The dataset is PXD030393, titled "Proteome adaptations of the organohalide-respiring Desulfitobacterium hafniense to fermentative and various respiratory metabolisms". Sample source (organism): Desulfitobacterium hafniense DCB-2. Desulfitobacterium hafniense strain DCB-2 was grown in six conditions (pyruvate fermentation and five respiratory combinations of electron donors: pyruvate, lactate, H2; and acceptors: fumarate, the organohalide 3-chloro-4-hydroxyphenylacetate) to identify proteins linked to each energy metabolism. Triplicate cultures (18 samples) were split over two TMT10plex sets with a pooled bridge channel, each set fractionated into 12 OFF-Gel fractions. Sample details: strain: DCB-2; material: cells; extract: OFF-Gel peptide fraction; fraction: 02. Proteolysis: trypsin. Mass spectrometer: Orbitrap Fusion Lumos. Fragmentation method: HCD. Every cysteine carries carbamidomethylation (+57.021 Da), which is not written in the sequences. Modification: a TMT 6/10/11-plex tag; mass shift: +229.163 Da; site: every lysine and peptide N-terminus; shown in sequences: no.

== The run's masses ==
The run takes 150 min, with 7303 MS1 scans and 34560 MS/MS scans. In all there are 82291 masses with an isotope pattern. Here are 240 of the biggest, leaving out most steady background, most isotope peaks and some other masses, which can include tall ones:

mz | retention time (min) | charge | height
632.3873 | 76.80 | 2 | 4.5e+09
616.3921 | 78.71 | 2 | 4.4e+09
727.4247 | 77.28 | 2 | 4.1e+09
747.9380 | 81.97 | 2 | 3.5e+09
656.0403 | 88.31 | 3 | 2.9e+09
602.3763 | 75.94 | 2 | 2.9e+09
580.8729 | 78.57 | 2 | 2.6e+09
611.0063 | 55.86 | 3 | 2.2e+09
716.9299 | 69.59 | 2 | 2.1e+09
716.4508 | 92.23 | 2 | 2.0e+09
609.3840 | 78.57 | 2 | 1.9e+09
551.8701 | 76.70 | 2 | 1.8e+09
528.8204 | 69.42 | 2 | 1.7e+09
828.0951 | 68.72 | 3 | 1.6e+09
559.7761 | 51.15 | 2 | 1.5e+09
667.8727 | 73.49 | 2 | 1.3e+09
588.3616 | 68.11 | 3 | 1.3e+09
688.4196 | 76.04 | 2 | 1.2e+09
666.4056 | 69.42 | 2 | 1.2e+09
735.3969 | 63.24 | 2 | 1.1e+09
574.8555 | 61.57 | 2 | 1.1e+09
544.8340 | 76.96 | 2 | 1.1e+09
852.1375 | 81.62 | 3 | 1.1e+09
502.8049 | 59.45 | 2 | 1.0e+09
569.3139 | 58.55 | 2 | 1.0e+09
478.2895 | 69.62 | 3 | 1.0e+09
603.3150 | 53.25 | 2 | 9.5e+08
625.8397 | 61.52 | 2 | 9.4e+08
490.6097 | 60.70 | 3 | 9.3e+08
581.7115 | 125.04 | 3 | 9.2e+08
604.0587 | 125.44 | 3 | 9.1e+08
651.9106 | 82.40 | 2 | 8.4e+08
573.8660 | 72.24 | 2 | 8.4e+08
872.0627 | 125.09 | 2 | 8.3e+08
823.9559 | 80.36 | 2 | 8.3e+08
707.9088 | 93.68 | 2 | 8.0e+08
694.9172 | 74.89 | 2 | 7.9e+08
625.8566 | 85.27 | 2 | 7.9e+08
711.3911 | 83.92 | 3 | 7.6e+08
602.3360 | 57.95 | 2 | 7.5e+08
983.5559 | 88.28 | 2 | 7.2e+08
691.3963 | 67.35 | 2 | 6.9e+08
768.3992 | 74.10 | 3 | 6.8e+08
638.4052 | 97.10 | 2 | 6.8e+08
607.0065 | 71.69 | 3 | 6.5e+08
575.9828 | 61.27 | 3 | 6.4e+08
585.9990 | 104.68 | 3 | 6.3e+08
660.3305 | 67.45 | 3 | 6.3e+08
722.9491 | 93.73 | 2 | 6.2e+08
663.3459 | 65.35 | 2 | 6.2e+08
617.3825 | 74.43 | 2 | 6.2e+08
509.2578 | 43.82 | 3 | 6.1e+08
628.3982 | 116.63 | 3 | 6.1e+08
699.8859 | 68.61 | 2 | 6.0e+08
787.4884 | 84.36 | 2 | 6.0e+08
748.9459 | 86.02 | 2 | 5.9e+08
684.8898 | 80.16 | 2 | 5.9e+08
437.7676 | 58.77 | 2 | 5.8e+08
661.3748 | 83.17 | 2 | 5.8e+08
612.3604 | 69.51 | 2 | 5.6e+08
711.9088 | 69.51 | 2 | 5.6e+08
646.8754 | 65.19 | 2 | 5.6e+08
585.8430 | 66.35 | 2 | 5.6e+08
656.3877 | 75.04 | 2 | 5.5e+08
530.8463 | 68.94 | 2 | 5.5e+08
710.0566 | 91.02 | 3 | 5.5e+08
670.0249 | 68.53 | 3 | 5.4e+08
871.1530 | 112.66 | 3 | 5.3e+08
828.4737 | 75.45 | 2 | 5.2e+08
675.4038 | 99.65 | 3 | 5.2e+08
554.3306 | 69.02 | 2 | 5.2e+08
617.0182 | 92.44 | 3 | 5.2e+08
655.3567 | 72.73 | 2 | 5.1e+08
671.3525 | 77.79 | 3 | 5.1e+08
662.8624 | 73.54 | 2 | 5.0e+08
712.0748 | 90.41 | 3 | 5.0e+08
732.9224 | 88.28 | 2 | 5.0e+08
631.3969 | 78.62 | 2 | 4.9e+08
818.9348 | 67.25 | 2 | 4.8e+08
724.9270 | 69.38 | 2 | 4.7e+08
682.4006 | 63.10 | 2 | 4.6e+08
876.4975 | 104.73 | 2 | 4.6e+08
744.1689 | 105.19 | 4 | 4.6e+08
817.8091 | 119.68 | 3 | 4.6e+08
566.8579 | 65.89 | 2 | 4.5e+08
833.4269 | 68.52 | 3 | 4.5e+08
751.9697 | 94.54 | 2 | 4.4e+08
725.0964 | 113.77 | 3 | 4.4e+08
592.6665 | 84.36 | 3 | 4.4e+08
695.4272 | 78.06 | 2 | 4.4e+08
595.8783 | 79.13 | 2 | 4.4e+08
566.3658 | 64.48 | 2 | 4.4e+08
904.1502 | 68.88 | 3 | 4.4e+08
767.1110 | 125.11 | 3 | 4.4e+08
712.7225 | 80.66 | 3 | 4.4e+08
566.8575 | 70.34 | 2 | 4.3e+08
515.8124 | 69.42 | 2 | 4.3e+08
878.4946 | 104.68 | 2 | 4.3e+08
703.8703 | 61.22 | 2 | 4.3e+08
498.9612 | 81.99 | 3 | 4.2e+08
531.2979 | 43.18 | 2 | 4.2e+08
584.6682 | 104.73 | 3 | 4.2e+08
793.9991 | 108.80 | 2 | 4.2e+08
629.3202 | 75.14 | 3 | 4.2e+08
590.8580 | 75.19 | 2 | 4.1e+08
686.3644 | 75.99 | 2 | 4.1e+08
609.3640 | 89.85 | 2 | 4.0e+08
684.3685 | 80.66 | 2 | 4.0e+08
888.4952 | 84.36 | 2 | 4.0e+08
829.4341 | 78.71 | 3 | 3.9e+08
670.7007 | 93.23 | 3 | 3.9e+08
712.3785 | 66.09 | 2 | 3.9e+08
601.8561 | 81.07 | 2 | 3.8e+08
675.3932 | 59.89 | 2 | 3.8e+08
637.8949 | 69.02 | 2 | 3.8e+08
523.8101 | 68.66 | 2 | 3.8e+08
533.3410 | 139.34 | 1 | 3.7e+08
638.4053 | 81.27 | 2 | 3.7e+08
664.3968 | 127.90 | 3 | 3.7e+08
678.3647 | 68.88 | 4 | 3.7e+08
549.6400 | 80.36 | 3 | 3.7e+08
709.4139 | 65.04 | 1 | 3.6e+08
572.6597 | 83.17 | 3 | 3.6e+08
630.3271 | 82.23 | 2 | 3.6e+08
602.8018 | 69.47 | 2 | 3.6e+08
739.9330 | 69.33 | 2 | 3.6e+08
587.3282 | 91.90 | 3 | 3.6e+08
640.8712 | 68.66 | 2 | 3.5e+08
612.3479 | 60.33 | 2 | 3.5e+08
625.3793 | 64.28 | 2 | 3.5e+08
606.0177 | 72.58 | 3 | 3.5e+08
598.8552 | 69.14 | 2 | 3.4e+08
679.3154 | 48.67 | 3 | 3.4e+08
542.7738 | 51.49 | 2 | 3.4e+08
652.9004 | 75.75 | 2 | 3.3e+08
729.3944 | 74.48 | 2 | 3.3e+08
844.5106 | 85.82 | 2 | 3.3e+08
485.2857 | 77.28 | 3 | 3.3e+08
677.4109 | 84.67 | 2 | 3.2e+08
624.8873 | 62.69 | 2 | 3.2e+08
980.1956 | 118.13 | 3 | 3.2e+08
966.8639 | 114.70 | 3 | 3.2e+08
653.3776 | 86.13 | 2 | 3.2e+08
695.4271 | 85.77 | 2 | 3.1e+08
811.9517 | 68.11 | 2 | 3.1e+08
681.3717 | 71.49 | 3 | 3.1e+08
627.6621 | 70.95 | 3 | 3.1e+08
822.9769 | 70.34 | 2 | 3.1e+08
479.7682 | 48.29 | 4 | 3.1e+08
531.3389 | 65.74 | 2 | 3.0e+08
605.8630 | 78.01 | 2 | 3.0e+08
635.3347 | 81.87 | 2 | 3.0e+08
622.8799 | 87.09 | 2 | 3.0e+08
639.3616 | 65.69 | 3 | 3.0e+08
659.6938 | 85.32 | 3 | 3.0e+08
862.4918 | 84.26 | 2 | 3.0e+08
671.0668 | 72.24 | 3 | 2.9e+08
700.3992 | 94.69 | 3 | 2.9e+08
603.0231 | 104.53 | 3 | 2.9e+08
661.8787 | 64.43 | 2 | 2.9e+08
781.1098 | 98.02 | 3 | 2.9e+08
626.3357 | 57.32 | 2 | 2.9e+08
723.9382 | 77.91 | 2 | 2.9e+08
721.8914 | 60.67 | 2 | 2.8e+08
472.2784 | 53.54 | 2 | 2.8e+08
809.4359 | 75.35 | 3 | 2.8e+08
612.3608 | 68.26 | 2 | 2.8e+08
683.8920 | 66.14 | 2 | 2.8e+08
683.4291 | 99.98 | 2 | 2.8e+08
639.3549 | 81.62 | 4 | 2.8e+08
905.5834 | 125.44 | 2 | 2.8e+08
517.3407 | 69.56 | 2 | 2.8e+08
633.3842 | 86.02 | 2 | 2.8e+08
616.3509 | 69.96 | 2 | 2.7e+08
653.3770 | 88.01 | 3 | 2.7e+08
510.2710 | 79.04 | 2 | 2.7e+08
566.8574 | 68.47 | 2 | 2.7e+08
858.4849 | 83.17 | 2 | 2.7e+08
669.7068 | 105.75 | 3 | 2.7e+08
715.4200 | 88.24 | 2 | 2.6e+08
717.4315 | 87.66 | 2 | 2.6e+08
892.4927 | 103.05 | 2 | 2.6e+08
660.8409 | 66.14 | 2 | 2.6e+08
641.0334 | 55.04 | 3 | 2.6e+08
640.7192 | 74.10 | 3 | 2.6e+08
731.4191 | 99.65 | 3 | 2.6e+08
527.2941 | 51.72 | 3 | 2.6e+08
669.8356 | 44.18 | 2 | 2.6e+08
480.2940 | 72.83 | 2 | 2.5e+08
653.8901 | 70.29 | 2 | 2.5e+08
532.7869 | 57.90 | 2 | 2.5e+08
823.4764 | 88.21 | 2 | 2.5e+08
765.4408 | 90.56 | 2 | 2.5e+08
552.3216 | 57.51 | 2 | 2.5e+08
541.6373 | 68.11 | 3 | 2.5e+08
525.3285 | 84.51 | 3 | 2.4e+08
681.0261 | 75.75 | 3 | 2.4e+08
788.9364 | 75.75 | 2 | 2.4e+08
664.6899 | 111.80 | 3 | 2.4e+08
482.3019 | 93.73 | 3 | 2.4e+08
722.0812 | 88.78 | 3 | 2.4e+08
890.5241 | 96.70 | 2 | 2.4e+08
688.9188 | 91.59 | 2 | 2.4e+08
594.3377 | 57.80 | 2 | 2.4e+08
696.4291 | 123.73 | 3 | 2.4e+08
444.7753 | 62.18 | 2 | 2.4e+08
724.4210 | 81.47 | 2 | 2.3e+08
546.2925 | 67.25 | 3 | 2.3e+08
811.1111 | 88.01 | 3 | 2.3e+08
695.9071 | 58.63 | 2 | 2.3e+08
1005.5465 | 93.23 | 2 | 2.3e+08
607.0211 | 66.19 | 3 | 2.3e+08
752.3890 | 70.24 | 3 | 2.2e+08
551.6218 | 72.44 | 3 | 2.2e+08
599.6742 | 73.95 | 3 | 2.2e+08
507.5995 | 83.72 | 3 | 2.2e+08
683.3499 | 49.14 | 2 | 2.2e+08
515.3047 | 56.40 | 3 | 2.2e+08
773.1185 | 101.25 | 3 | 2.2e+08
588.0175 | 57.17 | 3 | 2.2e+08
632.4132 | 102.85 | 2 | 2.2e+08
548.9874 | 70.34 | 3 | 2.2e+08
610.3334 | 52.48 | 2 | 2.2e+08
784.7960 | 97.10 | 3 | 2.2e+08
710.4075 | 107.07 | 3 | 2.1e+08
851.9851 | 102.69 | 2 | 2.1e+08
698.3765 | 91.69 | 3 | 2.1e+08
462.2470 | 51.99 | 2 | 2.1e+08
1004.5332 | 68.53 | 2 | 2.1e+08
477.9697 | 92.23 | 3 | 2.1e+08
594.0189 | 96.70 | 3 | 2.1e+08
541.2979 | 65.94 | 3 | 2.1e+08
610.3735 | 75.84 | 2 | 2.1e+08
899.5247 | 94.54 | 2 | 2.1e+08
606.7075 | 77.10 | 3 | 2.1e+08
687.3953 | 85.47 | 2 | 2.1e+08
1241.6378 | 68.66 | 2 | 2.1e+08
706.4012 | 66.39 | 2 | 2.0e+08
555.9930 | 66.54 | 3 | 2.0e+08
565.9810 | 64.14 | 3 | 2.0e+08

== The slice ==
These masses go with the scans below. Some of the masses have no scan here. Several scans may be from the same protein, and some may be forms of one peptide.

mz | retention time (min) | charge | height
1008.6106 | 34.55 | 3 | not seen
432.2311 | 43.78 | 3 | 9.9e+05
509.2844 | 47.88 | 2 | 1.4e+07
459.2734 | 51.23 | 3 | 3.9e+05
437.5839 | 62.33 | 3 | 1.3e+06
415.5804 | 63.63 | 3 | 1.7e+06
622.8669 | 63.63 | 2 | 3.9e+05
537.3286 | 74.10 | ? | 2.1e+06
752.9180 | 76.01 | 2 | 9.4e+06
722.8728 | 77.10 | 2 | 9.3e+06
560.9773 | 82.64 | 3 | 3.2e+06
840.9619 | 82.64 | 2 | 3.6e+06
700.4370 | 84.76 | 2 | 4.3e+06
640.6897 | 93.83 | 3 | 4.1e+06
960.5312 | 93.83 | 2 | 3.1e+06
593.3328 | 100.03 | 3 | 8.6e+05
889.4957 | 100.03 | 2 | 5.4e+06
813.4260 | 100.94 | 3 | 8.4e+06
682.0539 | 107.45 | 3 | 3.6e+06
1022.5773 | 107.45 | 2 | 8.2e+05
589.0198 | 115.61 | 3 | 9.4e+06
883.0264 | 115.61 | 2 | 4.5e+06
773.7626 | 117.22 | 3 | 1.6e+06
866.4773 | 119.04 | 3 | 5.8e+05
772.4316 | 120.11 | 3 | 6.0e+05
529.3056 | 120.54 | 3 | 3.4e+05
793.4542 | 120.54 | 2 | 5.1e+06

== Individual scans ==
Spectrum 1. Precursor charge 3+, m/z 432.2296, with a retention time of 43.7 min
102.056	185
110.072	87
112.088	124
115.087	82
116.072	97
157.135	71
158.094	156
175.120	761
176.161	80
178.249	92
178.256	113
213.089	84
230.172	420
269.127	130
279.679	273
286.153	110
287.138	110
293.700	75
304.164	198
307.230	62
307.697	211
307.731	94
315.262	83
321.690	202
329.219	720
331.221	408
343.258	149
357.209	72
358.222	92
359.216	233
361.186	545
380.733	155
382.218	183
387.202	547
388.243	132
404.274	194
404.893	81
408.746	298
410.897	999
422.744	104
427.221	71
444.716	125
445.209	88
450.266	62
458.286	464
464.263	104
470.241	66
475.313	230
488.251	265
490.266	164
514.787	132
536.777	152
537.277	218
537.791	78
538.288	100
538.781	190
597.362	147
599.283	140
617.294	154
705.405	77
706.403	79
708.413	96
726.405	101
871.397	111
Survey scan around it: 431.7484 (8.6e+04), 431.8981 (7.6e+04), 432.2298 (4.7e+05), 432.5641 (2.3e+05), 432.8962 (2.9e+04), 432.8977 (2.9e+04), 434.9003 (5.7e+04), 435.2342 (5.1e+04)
Peak labels:
175.12	y1
304.16	y2
343.26	b1
458.29	b2
307.70	b3^2
422.74	b5^2
158.09	y1-NH3
286.15	y2-H2O
287.14	y2-NH3
387.20	y3-CH4SO
488.25	y4-CH4SO
617.29	y5-CH4SO
597.36	b3-NH3
726.41	b4-NH3
315.26	a1
410.90	precursor-CH4SO^3
102.06	imm E
112.09	imm R-NH3
230.17	whole tag
Peptide call: IDRETM[+15.9949]ER - secure

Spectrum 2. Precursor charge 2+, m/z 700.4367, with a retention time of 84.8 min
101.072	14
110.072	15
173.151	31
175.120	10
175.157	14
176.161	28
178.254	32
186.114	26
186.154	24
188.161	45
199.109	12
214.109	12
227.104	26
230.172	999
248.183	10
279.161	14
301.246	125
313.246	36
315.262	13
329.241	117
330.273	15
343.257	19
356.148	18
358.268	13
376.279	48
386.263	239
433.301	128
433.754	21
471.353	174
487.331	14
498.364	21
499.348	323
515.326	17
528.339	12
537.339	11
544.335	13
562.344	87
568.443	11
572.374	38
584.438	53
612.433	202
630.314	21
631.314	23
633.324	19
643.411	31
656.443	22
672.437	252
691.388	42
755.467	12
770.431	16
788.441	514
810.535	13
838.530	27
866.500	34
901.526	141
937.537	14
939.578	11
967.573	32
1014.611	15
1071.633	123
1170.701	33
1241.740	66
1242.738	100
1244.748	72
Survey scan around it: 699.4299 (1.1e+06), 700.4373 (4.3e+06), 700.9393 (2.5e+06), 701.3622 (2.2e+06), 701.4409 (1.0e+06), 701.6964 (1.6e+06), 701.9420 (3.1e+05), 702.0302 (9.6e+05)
Peak labels:
376.28	y1
433.30	y2
562.34	y3
691.39	y4
788.44	y5
901.53	y6
1014.61	y7
1071.63	y8
329.24	b1
386.26	b2
499.35	b3
612.43	b4
838.53	b6
967.57	b7
544.34	y3-H2O
770.43	y5-H2O
301.25	a1
358.27	a2
471.35	a3
584.44	a4
810.54	a6
939.58	a7
199.11	int PE-CO
227.10	int PE
356.15	int PEE
230.17	whole tag
Peptide call: VGILPEEGK - secure

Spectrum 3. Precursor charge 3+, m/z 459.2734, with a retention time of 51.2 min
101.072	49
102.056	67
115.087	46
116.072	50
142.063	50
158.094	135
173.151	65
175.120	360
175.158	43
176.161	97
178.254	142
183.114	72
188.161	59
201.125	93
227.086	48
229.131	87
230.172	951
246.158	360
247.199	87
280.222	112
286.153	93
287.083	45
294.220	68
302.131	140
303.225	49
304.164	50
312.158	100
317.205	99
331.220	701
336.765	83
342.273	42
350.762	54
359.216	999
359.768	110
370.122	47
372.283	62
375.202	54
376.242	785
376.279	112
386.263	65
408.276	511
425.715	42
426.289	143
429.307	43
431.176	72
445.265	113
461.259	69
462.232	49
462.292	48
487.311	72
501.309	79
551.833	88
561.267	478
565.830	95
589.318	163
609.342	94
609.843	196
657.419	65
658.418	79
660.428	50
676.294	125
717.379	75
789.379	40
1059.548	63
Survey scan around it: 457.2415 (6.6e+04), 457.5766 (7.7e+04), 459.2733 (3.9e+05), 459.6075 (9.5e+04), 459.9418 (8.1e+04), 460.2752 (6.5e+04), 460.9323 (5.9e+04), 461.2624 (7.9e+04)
Peak labels:
175.12	y1
246.16	y2
375.20	y3
561.27	y5
676.29	y6
789.38	y7
294.22	b1^2
350.76	b2^2
408.28	b3^2
501.31	b5^2
565.83	b6^2
158.09	y1-NH3
229.13	y2-NH3
102.06	imm E
230.17	whole tag
Peptide call: KIN[+0.9840]GEEAR - secure

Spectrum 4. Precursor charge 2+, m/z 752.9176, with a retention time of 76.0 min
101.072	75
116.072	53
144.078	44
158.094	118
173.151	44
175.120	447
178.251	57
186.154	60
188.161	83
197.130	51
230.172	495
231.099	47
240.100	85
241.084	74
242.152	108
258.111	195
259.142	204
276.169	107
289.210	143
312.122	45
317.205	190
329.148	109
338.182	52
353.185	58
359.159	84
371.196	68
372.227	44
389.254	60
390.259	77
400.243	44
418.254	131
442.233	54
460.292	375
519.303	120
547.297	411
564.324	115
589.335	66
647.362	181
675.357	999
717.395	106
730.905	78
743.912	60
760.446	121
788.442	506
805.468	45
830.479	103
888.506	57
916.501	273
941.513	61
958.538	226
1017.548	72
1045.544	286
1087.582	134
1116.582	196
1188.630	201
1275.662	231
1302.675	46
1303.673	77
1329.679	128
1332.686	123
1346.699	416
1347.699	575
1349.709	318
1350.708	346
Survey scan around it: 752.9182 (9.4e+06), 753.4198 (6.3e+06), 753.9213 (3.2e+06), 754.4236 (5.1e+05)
Peak labels:
175.12	y1
276.17	y2
389.25	y3
460.29	y4
589.34	y5
717.40	y6
830.48	y7
958.54	y8
1087.58	y9
1188.63	y10
317.21	b1
418.25	b2
547.30	b3
675.36	b4
788.44	b5
916.50	b6
1045.54	b7
1116.58	b8
158.09	y1-NH3
259.14	y2-NH3
372.23	y3-NH3
941.51	y8-NH3
400.24	b2-H2O
289.21	a1
390.26	a2
519.30	a3
647.36	a4
760.45	a5
888.51	a6
1017.55	a7
743.91	precursor-H2O^2
231.10	int TE
240.10	int EQ-H2O
242.15	int QI
258.11	int EQ
329.15	int QEA
353.19	int EQI-H2O
359.16	int TEQ
371.20	int EQI
442.23	int IQEA
101.07	imm Q
230.17	whole tag
Peptide call: STEQIQEALTR - secure

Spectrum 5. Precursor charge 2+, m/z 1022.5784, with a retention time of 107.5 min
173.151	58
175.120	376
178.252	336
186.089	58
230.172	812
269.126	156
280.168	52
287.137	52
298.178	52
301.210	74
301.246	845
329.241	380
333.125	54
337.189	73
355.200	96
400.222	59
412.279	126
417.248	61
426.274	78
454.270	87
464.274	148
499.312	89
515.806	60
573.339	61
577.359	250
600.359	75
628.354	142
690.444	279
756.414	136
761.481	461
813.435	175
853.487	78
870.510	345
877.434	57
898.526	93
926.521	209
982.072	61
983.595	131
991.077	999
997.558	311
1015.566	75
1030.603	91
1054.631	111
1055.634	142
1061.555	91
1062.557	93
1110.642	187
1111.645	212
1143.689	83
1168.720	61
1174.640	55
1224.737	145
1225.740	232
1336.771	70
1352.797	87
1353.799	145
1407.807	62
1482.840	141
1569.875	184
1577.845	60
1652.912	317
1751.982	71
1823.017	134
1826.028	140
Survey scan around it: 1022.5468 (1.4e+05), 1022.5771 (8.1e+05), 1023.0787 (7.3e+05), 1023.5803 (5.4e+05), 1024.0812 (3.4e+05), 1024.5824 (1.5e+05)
Peak labels:
175.12	y1
417.25	y3
573.34	y5
870.51	y8
983.60	y9
1054.63	y10
1224.74	y12
1352.80	y13
329.24	b1
877.43	b6
1061.56	b8
1174.64	b9
287.14	y2-NH3
400.22	y3-NH3
853.49	y8-NH3
412.28	b2-CH4SO
499.31	b3-CH4SO
628.35	b4-CH4SO
756.41	b5-CH4SO
813.44	b6-CH4SO
926.52	b7-CH4SO
997.56	b8-CH4SO
1110.64	b9-CH4SO
1407.81	b12-CH4SO
301.25	a1
280.17	int LPS-H2O
298.18	int LPS
355.20	int PSLG
454.27	int PSLGV
230.17	whole tag
1055.63	y10 iso1
1062.56	b8 iso1
1111.65	b9-CH4SO iso1
Peptide call: VM[+15.9949]SEQGLALPSLGVLER - secure

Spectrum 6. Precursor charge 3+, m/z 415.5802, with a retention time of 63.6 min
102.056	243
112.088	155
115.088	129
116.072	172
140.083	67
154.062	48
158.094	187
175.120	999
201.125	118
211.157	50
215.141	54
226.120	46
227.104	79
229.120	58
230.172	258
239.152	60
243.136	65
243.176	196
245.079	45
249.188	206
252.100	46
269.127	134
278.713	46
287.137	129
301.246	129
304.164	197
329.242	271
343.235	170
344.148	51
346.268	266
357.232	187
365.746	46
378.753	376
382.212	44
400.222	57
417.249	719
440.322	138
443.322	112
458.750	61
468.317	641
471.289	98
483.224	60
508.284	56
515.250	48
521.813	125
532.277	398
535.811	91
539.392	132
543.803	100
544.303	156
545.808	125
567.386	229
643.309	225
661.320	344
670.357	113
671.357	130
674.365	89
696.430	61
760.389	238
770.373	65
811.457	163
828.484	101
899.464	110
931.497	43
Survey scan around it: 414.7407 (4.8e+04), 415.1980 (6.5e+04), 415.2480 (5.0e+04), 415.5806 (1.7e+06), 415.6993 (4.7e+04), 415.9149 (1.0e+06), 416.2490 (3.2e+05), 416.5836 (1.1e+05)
Peak labels:
175.12	y1
304.16	y2
417.25	y3
532.28	y4
661.32	y5
760.39	y6
458.75	y7^2
329.24	b1
243.18	b2^2
357.23	b4^2
828.48	b5
471.29	b6^2
535.81	b7^2
158.09	y1-NH3
287.14	y2-NH3
400.22	y3-NH3
515.25	y4-NH3
643.31	y5-H2O
899.46	y7-NH3
468.32	b2-NH3
567.39	b3-NH3
696.43	b4-NH3
811.46	b5-NH3
301.25	a1
201.13	int VE-CO
215.14	int LE-CO
229.12	int VE
243.14	int LE
245.08	int ED
344.15	int VED
102.06	imm E
112.09	imm R-NH3
230.17	whole tag
Peptide call: VRVEDLER - secure

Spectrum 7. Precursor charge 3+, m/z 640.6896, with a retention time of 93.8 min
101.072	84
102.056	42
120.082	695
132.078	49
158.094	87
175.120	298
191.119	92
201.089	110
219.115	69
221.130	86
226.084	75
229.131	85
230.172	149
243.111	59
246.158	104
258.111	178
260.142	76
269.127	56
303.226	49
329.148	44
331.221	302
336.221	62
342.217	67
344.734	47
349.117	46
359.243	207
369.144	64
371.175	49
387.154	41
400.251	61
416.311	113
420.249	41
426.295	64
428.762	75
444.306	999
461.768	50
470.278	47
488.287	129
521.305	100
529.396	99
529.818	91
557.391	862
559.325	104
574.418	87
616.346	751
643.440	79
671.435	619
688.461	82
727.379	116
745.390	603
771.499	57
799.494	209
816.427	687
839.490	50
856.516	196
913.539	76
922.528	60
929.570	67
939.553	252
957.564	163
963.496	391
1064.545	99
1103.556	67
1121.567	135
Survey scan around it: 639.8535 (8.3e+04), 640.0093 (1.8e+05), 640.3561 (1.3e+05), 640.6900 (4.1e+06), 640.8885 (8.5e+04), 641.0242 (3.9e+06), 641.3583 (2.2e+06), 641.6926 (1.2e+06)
Peak labels:
175.12	y1
246.16	y2
359.24	y3
488.29	y4
559.33	y5
616.35	y6
745.39	y7
816.43	y8
963.50	y9
1064.55	y10
1121.57	y11
331.22	b1
444.31	b2
557.39	b3
671.44	b4
799.49	b5
856.52	b6
957.56	b7
158.09	y1-NH3
229.13	y2-NH3
342.22	y3-NH3
470.28	y4-H2O
727.38	y7-H2O
1103.56	y11-H2O
426.30	b2-H2O
839.49	b6-NH3
939.55	b7-H2O
303.23	a1
416.31	a2
529.40	a3
643.44	a4
771.50	a5
929.57	a7
191.12	int FA-CO
201.09	int AE
219.12	int FA
243.11	int NQ
258.11	int AEG
329.15	int AEGA
387.15	int EGAE
101.07	imm Q
102.06	imm E
120.08	imm F
230.17	whole tag
Peptide call: TLLNQGTFAEGAELAR - secure

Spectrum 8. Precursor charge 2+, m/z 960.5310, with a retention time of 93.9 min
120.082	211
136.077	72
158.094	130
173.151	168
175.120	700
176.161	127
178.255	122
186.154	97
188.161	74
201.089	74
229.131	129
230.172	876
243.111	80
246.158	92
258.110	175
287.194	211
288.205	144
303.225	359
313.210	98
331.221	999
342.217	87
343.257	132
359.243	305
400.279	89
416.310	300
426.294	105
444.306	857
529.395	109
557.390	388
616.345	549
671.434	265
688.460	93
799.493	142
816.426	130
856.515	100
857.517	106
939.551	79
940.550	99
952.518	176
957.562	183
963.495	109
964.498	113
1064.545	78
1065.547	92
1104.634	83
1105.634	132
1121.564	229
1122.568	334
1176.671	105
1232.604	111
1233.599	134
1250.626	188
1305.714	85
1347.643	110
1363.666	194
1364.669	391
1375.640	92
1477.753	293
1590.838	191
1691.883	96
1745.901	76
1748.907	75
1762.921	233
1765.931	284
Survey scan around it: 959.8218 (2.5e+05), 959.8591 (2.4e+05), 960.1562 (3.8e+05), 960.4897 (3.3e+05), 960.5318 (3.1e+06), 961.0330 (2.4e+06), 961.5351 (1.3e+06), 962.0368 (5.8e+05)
Same neutral mass as scan 7, in a different charge state and at about the same time. The peaks in common include scan 7's y1, y2, y3, y6, y8, y9, y10 and y11.
Peak labels:
175.12	y1
246.16	y2
359.24	y3
616.35	y6
816.43	y8
963.50	y9
1064.55	y10
1121.56	y11
1363.67	y13
331.22	b1
444.31	b2
557.39	b3
671.43	b4
799.49	b5
856.52	b6
957.56	b7
1104.63	b8
158.09	y1-NH3
229.13	y2-NH3
342.22	y3-NH3
1232.60	y12-NH3
426.29	b2-H2O
939.55	b7-H2O
303.23	a1
416.31	a2
529.40	a3
201.09	int AE
243.11	int NQ
258.11	int AEG
120.08	imm F
230.17	whole tag
857.52	b6 iso1
964.50	y9 iso1
1065.55	y10 iso1
1233.60	y12-NH3 iso1
Peptide call: TLLNQGTFAEGAELAR - secure

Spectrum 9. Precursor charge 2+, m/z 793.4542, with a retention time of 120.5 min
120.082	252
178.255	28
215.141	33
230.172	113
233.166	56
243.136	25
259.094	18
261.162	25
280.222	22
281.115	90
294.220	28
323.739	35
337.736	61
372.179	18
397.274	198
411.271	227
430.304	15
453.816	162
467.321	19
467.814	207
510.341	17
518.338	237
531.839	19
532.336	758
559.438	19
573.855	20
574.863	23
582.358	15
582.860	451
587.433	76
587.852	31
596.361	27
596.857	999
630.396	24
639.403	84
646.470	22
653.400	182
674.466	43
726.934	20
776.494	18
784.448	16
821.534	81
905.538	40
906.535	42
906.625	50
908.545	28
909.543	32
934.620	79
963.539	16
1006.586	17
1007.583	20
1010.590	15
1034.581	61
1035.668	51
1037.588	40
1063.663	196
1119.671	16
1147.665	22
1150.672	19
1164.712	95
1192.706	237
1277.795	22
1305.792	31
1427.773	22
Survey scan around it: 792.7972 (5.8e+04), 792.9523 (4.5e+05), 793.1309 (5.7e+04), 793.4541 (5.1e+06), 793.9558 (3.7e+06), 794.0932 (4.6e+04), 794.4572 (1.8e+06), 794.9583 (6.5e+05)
Peak labels:
281.12	y2
587.43	b1
674.47	b2
821.53	b3
934.62	b4
467.81	b4^2
1063.66	b5
532.34	b5^2
1192.71	b6
596.86	b6^2
1305.79	b7
653.40	b7^2
726.93	b8^2
587.85	b6-H2O^2
559.44	a1
646.47	a2
906.63	a4
1035.67	a5
1164.71	a6
1277.80	a7
784.45	precursor-H2O^2
215.14	int LE-CO
233.17	int FL-CO
243.14	int LE
259.09	int EE
261.16	int FL
372.18	int LEE
120.08	imm F
230.17	whole tag
Peptide call: KSFLEELFD - secure

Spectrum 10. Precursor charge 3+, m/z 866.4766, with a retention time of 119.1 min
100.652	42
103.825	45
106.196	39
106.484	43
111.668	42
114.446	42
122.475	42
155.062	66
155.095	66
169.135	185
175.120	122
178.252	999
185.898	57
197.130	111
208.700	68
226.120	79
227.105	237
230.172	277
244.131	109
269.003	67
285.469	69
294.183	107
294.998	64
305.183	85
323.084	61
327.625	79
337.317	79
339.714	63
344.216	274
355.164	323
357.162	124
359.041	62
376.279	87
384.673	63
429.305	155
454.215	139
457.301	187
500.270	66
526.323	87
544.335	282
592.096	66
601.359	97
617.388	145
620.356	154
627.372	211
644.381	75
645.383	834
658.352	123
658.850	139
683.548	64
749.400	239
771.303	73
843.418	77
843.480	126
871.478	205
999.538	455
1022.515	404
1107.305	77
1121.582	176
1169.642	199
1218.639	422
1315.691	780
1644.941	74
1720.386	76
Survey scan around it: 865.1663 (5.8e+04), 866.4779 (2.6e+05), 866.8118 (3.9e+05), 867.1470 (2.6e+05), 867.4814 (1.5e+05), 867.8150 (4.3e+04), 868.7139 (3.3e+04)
Peak labels:
175.12	y1
620.36	y5
749.40	y6
1022.52	y8
1121.58	y9
1218.64	y10
1315.69	y11
658.35	y11^2
344.22	b1
457.30	b2
544.34	b3
645.38	b4
871.48	b6
999.54	b7
1169.64	b9
526.32	b3-H2O
627.37	b4-H2O
429.31	a2
617.39	a4
843.48	a6
169.14	int PV-CO
197.13	int PV
227.11	int PE
294.18	int PPV
355.16	int PEQ
357.16	int PVC
454.22	int PPVC
230.17	whole tag
658.85	y11^2 iso1
Peptide call: NISTPEQLGLPPVCIEFANLR - secure

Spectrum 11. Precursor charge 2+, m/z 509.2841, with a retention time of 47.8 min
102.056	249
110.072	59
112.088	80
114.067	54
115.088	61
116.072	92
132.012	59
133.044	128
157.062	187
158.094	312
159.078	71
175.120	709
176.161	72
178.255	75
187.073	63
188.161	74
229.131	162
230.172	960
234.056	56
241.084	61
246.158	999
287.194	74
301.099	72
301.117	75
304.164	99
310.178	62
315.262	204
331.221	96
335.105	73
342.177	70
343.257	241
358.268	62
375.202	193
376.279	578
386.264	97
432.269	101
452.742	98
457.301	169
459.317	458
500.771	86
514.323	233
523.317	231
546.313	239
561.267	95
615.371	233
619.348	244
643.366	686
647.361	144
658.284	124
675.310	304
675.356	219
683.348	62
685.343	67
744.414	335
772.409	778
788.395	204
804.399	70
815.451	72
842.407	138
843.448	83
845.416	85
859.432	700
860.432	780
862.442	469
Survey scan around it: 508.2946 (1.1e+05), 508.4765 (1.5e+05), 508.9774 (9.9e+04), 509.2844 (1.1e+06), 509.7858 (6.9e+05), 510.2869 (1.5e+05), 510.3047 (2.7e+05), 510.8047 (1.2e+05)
Relative to scan 3, the neutral mass is about 358.24 Da lighter. Shared peaks include that scan's y1, y2, y3 and y5.
Peak labels:
175.12	y1
246.16	y2
375.20	y3
561.27	y5
675.31	y6
343.26	b1
457.30	b2
514.32	b3
643.37	b4
772.41	b5
843.45	b6
158.09	y1-NH3
229.13	y2-NH3
658.28	y6-NH3
315.26	a1
615.37	a4
744.41	a5
815.45	a6
500.77	precursor-NH3^2
301.12	int NGE
102.06	imm E
112.09	imm R-NH3
230.17	whole tag
Peptide call: INGEEAR - secure

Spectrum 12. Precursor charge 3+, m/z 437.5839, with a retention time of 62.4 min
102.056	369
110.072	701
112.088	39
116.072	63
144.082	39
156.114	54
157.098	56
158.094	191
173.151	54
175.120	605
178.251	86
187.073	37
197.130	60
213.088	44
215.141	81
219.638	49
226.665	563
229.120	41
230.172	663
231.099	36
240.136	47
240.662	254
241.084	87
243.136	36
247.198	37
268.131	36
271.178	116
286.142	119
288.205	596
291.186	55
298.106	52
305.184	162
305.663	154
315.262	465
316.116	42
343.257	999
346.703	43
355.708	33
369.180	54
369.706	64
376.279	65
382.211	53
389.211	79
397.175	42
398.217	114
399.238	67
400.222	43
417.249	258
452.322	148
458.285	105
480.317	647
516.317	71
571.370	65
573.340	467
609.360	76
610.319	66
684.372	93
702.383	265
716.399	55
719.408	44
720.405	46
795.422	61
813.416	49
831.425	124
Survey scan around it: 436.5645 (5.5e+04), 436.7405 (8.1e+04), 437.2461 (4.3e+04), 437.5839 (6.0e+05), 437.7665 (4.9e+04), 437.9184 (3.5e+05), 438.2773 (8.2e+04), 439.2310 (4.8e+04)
Peak labels:
175.12	y1
288.21	y2
417.25	y3
516.32	y4
573.34	y5
702.38	y6
831.43	y7
343.26	b1
480.32	b2
240.66	b2^2
609.36	b3
305.18	b3^2
369.71	b4^2
795.42	b5
398.22	b5^2
158.09	y1-NH3
271.18	y2-NH3
399.24	y3-H2O
400.22	y3-NH3
684.37	y6-H2O
813.42	y7-H2O
389.21	b5-H2O^2
315.26	a1
452.32	a2
157.10	int GV
187.07	int EG
215.14	int EL-CO
229.12	int VE
243.14	int EL
268.13	int EGV-H2O
286.14	int EGV
298.11	int EEG-H2O
316.12	int EEG
102.06	imm E
110.07	imm H
112.09	imm R-NH3
230.17	whole tag
Peptide call: IHEEGVELR - secure

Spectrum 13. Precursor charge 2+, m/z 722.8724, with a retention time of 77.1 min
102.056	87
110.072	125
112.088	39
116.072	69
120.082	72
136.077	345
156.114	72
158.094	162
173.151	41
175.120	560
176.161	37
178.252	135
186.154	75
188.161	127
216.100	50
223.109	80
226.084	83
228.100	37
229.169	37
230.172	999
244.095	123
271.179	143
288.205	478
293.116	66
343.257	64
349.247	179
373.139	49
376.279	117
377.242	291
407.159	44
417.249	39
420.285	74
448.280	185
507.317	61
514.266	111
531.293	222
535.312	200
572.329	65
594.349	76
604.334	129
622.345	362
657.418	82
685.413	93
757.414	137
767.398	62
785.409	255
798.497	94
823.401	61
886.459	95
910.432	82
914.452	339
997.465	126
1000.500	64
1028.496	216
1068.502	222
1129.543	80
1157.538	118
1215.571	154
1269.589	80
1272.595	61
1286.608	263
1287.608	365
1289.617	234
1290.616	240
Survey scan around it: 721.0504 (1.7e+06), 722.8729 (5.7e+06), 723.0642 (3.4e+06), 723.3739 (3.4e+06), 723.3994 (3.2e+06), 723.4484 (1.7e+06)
Peak labels:
175.12	y1
288.21	y2
417.25	y3
531.29	y4
823.40	y6
910.43	y7
997.47	y8
1068.50	y9
377.24	b1
448.28	b2
535.31	b3
622.35	b4
785.41	b5
914.45	b6
1028.50	b7
1157.54	b8
158.09	y1-NH3
271.18	y2-NH3
514.27	y4-NH3
604.33	b4-H2O
767.40	b5-H2O
349.25	a1
420.29	a2
507.32	a3
594.35	a4
757.41	a5
886.46	a6
1000.50	a7
1129.54	a8
216.10	int EN-CO
226.08	int EN-H2O
244.10	int EN
293.12	int YE
373.14	int ENE
407.16	int YEN
102.06	imm E
112.09	imm R-NH3
120.08	imm F
136.08	imm Y
230.17	whole tag
Peptide call: FASSYENELR - secure

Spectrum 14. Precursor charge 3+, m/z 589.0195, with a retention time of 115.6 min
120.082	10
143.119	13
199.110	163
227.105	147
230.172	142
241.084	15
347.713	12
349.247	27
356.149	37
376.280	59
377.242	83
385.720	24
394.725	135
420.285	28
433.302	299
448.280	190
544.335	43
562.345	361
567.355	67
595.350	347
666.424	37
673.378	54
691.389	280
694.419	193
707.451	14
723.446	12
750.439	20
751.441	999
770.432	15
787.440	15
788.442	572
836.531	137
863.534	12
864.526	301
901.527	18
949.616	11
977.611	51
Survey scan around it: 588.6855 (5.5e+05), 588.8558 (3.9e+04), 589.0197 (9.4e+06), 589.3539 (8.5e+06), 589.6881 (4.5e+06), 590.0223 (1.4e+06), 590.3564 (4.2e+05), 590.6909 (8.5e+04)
Against scan 2, this peptide measures about 365.18 Da heavier. Shared peaks include scan 2's y1, y2, y3, y4, y5 and y6. Shifted by that mass: scan 2's b1 to 694.42 (b4 here), b2 to 751.44 (b5 here), b3 to 864.53 (b6 here), b4 to 977.61 (b7 here).
Peak labels:
376.28	y1
433.30	y2
562.35	y3
691.39	y4
788.44	y5
394.73	y5^2
901.53	y6
377.24	b1
448.28	b2
595.35	b3
694.42	b4
751.44	b5
864.53	b6
977.61	b7
544.34	y3-H2O
673.38	y4-H2O
770.43	y5-H2O
385.72	y5-H2O^2
349.25	a1
420.29	a2
567.36	a3
666.42	a4
723.45	a5
836.53	a6
949.62	a7
199.11	int PE-CO
227.11	int PE
356.15	int PEE
120.08	imm F
230.17	whole tag
Peptide call: FAFVGILPEEGK - secure

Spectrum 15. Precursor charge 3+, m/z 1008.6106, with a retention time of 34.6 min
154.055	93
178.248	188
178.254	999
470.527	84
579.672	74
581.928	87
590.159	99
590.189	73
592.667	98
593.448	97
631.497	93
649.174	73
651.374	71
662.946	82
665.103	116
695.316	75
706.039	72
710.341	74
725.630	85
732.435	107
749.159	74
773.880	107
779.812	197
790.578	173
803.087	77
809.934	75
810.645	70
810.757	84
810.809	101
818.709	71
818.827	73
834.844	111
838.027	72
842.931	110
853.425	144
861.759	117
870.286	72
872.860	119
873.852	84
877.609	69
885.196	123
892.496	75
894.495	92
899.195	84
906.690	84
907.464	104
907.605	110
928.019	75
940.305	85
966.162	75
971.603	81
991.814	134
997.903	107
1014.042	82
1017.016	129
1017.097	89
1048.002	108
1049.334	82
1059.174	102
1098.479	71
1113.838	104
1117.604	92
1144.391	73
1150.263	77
Peak labels: none made
Peptide call: no reliable match

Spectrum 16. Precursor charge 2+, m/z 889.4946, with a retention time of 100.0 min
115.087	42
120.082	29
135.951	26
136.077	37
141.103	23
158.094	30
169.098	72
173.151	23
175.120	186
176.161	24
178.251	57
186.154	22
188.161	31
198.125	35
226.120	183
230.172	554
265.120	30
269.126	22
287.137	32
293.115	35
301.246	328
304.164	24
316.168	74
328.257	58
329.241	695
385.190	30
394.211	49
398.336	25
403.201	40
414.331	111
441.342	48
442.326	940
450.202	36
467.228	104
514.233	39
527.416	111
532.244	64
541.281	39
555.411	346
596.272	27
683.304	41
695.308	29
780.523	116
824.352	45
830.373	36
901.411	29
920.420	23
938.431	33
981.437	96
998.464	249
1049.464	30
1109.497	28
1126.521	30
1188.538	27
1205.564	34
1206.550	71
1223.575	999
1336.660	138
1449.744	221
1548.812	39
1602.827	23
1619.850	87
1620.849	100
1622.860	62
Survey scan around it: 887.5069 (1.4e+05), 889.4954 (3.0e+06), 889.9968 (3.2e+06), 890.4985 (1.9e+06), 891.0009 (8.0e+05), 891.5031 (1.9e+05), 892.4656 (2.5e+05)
Peak labels:
175.12	y1
304.16	y2
467.23	y3
596.27	y4
683.30	y5
830.37	y6
901.41	y7
998.46	y8
1126.52	y9
1223.58	y10
1336.66	y11
1449.74	y12
329.24	b1
442.33	b2
555.41	b3
780.52	b5
158.09	y1-NH3
287.14	y2-NH3
450.20	y3-NH3
981.44	y8-NH3
1109.50	y9-NH3
1205.56	y10-H2O
1206.55	y10-NH3
301.25	a1
414.33	a2
527.42	a3
141.10	int PA-CO
169.10	int PA
198.13	int PQ-CO
226.12	int PQ
265.12	int EY-CO
293.12	int EY
316.17	int PAF
394.21	int PQPA
403.20	int PAFS
532.24	int PAFSE
541.28	int PQPAF
695.31	int PAFSEY
120.08	imm F
136.08	imm Y
230.17	whole tag
Peptide call: VLIPQPAFSEYER - secure

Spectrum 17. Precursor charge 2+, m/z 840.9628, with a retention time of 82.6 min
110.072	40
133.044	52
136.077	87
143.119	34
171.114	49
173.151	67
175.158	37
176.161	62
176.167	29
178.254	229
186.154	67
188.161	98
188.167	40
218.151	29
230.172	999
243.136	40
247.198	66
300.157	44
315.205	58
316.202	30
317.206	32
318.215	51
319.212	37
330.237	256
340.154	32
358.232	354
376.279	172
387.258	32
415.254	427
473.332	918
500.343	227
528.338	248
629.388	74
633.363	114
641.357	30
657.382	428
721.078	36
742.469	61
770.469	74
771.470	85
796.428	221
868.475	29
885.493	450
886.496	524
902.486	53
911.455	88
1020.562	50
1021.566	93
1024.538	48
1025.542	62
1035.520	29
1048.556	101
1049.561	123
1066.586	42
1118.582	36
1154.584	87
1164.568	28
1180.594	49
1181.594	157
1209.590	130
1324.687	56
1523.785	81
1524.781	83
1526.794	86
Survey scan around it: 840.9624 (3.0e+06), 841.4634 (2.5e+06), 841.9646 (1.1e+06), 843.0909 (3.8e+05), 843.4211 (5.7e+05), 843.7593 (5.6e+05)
Peak labels:
376.28	y1
473.33	y2
633.36	y3
796.43	y4
911.46	y5
1024.54	y6
358.23	b1
415.25	b2
528.34	b3
657.38	b4
770.47	b5
885.49	b6
1048.56	b7
868.48	b6-NH3
330.24	a1
387.26	a2
500.34	a3
629.39	a4
742.47	a5
1020.56	a7
143.12	int GI-CO
171.11	int GI
243.14	int IE
300.16	int GIE
133.04	imm C(cam)
136.08	imm Y
230.17	whole tag
1049.56	b7 iso1
Peptide call: QGIEIDYCPK - secure

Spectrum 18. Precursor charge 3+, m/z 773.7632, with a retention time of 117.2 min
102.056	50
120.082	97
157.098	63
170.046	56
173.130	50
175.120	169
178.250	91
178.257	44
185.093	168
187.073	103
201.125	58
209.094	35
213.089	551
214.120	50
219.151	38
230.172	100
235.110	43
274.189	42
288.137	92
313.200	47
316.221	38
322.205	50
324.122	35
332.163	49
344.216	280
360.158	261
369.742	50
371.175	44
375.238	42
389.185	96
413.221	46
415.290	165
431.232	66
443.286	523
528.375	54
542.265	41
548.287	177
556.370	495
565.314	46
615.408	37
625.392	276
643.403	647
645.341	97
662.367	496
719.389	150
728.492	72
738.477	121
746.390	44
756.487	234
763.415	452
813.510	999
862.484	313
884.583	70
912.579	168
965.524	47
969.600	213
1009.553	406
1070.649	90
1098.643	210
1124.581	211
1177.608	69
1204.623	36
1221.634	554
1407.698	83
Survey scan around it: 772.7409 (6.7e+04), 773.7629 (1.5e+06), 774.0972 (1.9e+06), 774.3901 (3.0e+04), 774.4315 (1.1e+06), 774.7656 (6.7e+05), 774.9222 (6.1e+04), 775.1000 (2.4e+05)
Peak labels:
175.12	y1
274.19	y2
375.24	y3
565.31	y4
662.37	y5
763.42	y6
862.48	y7
1009.55	y8
1124.58	y9
1221.63	y10
1407.70	y12
344.22	b1
443.29	b2
556.37	b3
643.40	b4
756.49	b5
813.51	b6
912.58	b7
969.60	b8
1098.64	b9
548.29	y4-NH3
645.34	y5-NH3
746.39	y6-NH3
625.39	b4-H2O
738.48	b5-H2O
316.22	a1
415.29	a2
528.38	a3
615.41	a4
728.49	a5
884.58	a7
1070.65	a9
157.10	int GV
173.13	int IS-CO
185.09	int PD-CO
187.07	int GE
201.13	int IS
213.09	int PD
214.12	int GVG
288.14	int PW[+3.9949]
360.16	int PDF
371.18	int TPW[+3.9949]-H2O
389.19	int TPW[+3.9949]
102.06	imm E
120.08	imm F
230.17	whole tag
Peptide call: NVISLGVGEPDFVTPW[+3.9949]TVR - probable

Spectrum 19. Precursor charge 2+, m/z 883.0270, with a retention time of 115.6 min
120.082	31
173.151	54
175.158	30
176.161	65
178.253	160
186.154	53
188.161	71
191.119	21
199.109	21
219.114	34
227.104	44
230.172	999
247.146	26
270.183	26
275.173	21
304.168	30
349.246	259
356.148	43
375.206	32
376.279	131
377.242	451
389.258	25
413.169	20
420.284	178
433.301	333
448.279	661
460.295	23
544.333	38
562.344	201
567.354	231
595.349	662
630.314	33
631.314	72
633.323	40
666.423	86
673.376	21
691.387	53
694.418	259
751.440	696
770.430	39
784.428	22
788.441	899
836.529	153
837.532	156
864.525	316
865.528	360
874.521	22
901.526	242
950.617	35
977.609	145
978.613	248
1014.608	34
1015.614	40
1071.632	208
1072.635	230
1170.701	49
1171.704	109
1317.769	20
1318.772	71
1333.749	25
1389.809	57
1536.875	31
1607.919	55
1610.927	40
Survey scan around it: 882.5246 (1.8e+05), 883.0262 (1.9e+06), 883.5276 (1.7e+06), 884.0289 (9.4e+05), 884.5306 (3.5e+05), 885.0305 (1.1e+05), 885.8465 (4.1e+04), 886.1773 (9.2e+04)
Same neutral mass as scan 14, at another charge and at about the same time. The peaks in common include scan 14's b6, b7, y1, y2, y3, y4, y5 and y6.
Peak labels:
376.28	y1
433.30	y2
562.34	y3
691.39	y4
788.44	y5
901.53	y6
1014.61	y7
1071.63	y8
1170.70	y9
1317.77	y10
377.24	b1
448.28	b2
595.35	b3
694.42	b4
751.44	b5
864.53	b6
977.61	b7
544.33	y3-H2O
673.38	y4-H2O
770.43	y5-H2O
349.25	a1
420.28	a2
567.35	a3
666.42	a4
836.53	a6
191.12	int AF-CO
199.11	int PE-CO
219.11	int AF
227.10	int PE
247.15	int FV
270.18	int VGI
304.17	int FVG
356.15	int PEE
375.21	int AFVG
413.17	int PEEG
120.08	imm F
230.17	whole tag
837.53	a6 iso1
1015.61	y7 iso1
1072.64	y8 iso1
Peptide call: FAFVGILPEEGK - secure

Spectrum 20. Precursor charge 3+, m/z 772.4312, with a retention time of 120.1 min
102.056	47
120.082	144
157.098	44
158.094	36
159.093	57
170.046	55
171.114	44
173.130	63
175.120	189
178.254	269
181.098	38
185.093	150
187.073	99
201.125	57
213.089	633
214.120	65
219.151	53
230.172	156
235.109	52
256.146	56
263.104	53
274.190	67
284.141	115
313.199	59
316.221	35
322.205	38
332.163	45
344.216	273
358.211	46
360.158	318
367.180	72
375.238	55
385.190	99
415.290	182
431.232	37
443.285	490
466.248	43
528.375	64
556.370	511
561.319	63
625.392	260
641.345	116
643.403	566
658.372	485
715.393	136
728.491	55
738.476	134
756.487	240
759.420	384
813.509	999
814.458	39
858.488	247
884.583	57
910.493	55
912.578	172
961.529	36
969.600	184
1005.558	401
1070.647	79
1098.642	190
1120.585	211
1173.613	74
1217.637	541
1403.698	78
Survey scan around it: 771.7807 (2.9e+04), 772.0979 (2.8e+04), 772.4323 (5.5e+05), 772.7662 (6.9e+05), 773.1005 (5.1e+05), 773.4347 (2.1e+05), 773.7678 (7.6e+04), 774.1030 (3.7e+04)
Against scan 18, this peptide measures about 4.00 Da lighter. Recurring here: that scan's b5, b6, b7, b8, b9, y1, y2 and y3. Moved by the same mass: scan 18's y4 to 561.32, y5 to 658.37, y6 to 759.42, y7 to 858.49, y8 to 1005.56.
Peak labels:
175.12	y1
274.19	y2
375.24	y3
561.32	y4
658.37	y5
759.42	y6
858.49	y7
1005.56	y8
1120.59	y9
1217.64	y10
1403.70	y12
344.22	b1
443.29	b2
556.37	b3
643.40	b4
756.49	b5
813.51	b6
912.58	b7
969.60	b8
1098.64	b9
158.09	y1-NH3
358.21	y3-NH3
641.35	y5-NH3
625.39	b4-H2O
738.48	b5-H2O
316.22	a1
415.29	a2
528.38	a3
728.49	a5
884.58	a7
1070.65	a9
157.10	int GV
171.11	int LG
173.13	int IS-CO
185.09	int PD-CO
187.07	int GE
201.13	int IS
213.09	int PD
214.12	int GVG
235.11	int DF-CO
256.15	int PW-CO
263.10	int DF
284.14	int PW
360.16	int PDF
367.18	int TPW-H2O
385.19	int TPW
102.06	imm E
120.08	imm F
159.09	imm W
230.17	whole tag
Peptide call: NVISLGVGEPDFVTPWTVR - secure

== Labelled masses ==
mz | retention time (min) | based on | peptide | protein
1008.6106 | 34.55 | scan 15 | no label | -
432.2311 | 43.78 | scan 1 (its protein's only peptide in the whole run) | IDRETM[+15.9949]ER | Ornithine carbamoyltransferase (B8FWX1) (rests on one peptide)
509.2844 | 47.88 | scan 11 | INGEEAR | Diguanylate cyclase/phosphodiesterase with PAS/PAC sensor(S) (B8FTB0)
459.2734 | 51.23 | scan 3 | KIN[+0.9840]GEEAR | Diguanylate cyclase/phosphodiesterase with PAS/PAC sensor(S) (B8FTB0)
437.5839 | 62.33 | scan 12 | IHEEGVELR | Ferredoxin (B8FUQ7)
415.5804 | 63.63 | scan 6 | VRVEDLER | Aminotransferase (B8FTJ7)
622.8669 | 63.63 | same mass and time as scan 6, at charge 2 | VRVEDLER | Aminotransferase (B8FTJ7)
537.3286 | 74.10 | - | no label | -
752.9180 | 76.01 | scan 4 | STEQIQEALTR | Aminotransferase (B8FTJ7)
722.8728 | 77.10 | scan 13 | FASSYENELR | Proteinase inhibitor I4 serpin (B8G0U4)
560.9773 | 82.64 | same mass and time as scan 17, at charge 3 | QGIEIDYCPK | Transcription factor zinc-finger domain-containing protein (B8G2A2)
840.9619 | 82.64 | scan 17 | QGIEIDYCPK | Transcription factor zinc-finger domain-containing protein (B8G2A2)
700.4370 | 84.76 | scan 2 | VGILPEEGK | Proteinase inhibitor I4 serpin (B8G0U4)
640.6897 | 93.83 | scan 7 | TLLNQGTFAEGAELAR | Ferredoxin (B8FUQ7)
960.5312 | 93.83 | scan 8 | TLLNQGTFAEGAELAR | Ferredoxin (B8FUQ7)
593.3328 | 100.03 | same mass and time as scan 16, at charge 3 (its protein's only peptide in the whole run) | VLIPQPAFSEYER | Aminotransferase (B8G247) (rests on one peptide)
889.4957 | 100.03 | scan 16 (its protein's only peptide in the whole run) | VLIPQPAFSEYER | Aminotransferase (B8G247) (rests on one peptide)
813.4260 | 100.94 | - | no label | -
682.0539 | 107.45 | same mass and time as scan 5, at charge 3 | VM[+15.9949]SEQGLALPSLGVLER | Ferredoxin (B8FUQ7)
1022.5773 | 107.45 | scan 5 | VM[+15.9949]SEQGLALPSLGVLER | Ferredoxin (B8FUQ7)
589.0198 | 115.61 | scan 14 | FAFVGILPEEGK | Proteinase inhibitor I4 serpin (B8G0U4)
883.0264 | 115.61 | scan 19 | FAFVGILPEEGK | Proteinase inhibitor I4 serpin (B8G0U4)
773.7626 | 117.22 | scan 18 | NVISLGVGEPDFVTPW[+3.9949]TVR | Aminotransferase (B8FTJ7)
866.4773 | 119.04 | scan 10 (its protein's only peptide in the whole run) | NISTPEQLGLPPVCIEFANLR | Twitching motility protein (B8FQ84) (rests on one peptide)
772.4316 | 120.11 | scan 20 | NVISLGVGEPDFVTPWTVR | Aminotransferase (B8FTJ7)
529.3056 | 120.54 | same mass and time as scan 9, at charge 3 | KSFLEELFD | Transcription factor zinc-finger domain-containing protein (B8G2A2)
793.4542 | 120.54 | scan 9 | KSFLEELFD | Transcription factor zinc-finger domain-containing protein (B8G2A2)

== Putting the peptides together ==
- Scans 2, 13, 14 and 19: 3 peptides of Proteinase inhibitor I4 serpin (Dhaf_0296, B8G0U4). These scans cover residues 270-281 and 314-323 of its 423 residues.
- Scans 3 and 11: 2 peptides of Diguanylate cyclase/phosphodiesterase with PAS/PAC sensor(S) (Dhaf_2313, B8FTB0). These scans cover residues 200-207 of its 981 residues.
- Scans 4, 6, 18 and 20: 3 peptides of Aminotransferase (Dhaf_2403, B8FTJ7). These scans cover residues 29-47, 150-157 and 367-377 of its 387 residues.
- Scans 5, 7, 8 and 12: 3 peptides of Ferredoxin (Dhaf_4322, B8FUQ7). These scans cover residues 141-157, 407-415 and 569-584 of its 611 residues.
- Scans 9 and 17: 2 peptides of Transcription factor zinc-finger domain-containing protein (Dhaf_1364, B8G2A2). These scans cover residues 16-25 and 97-105 of its 105 residues.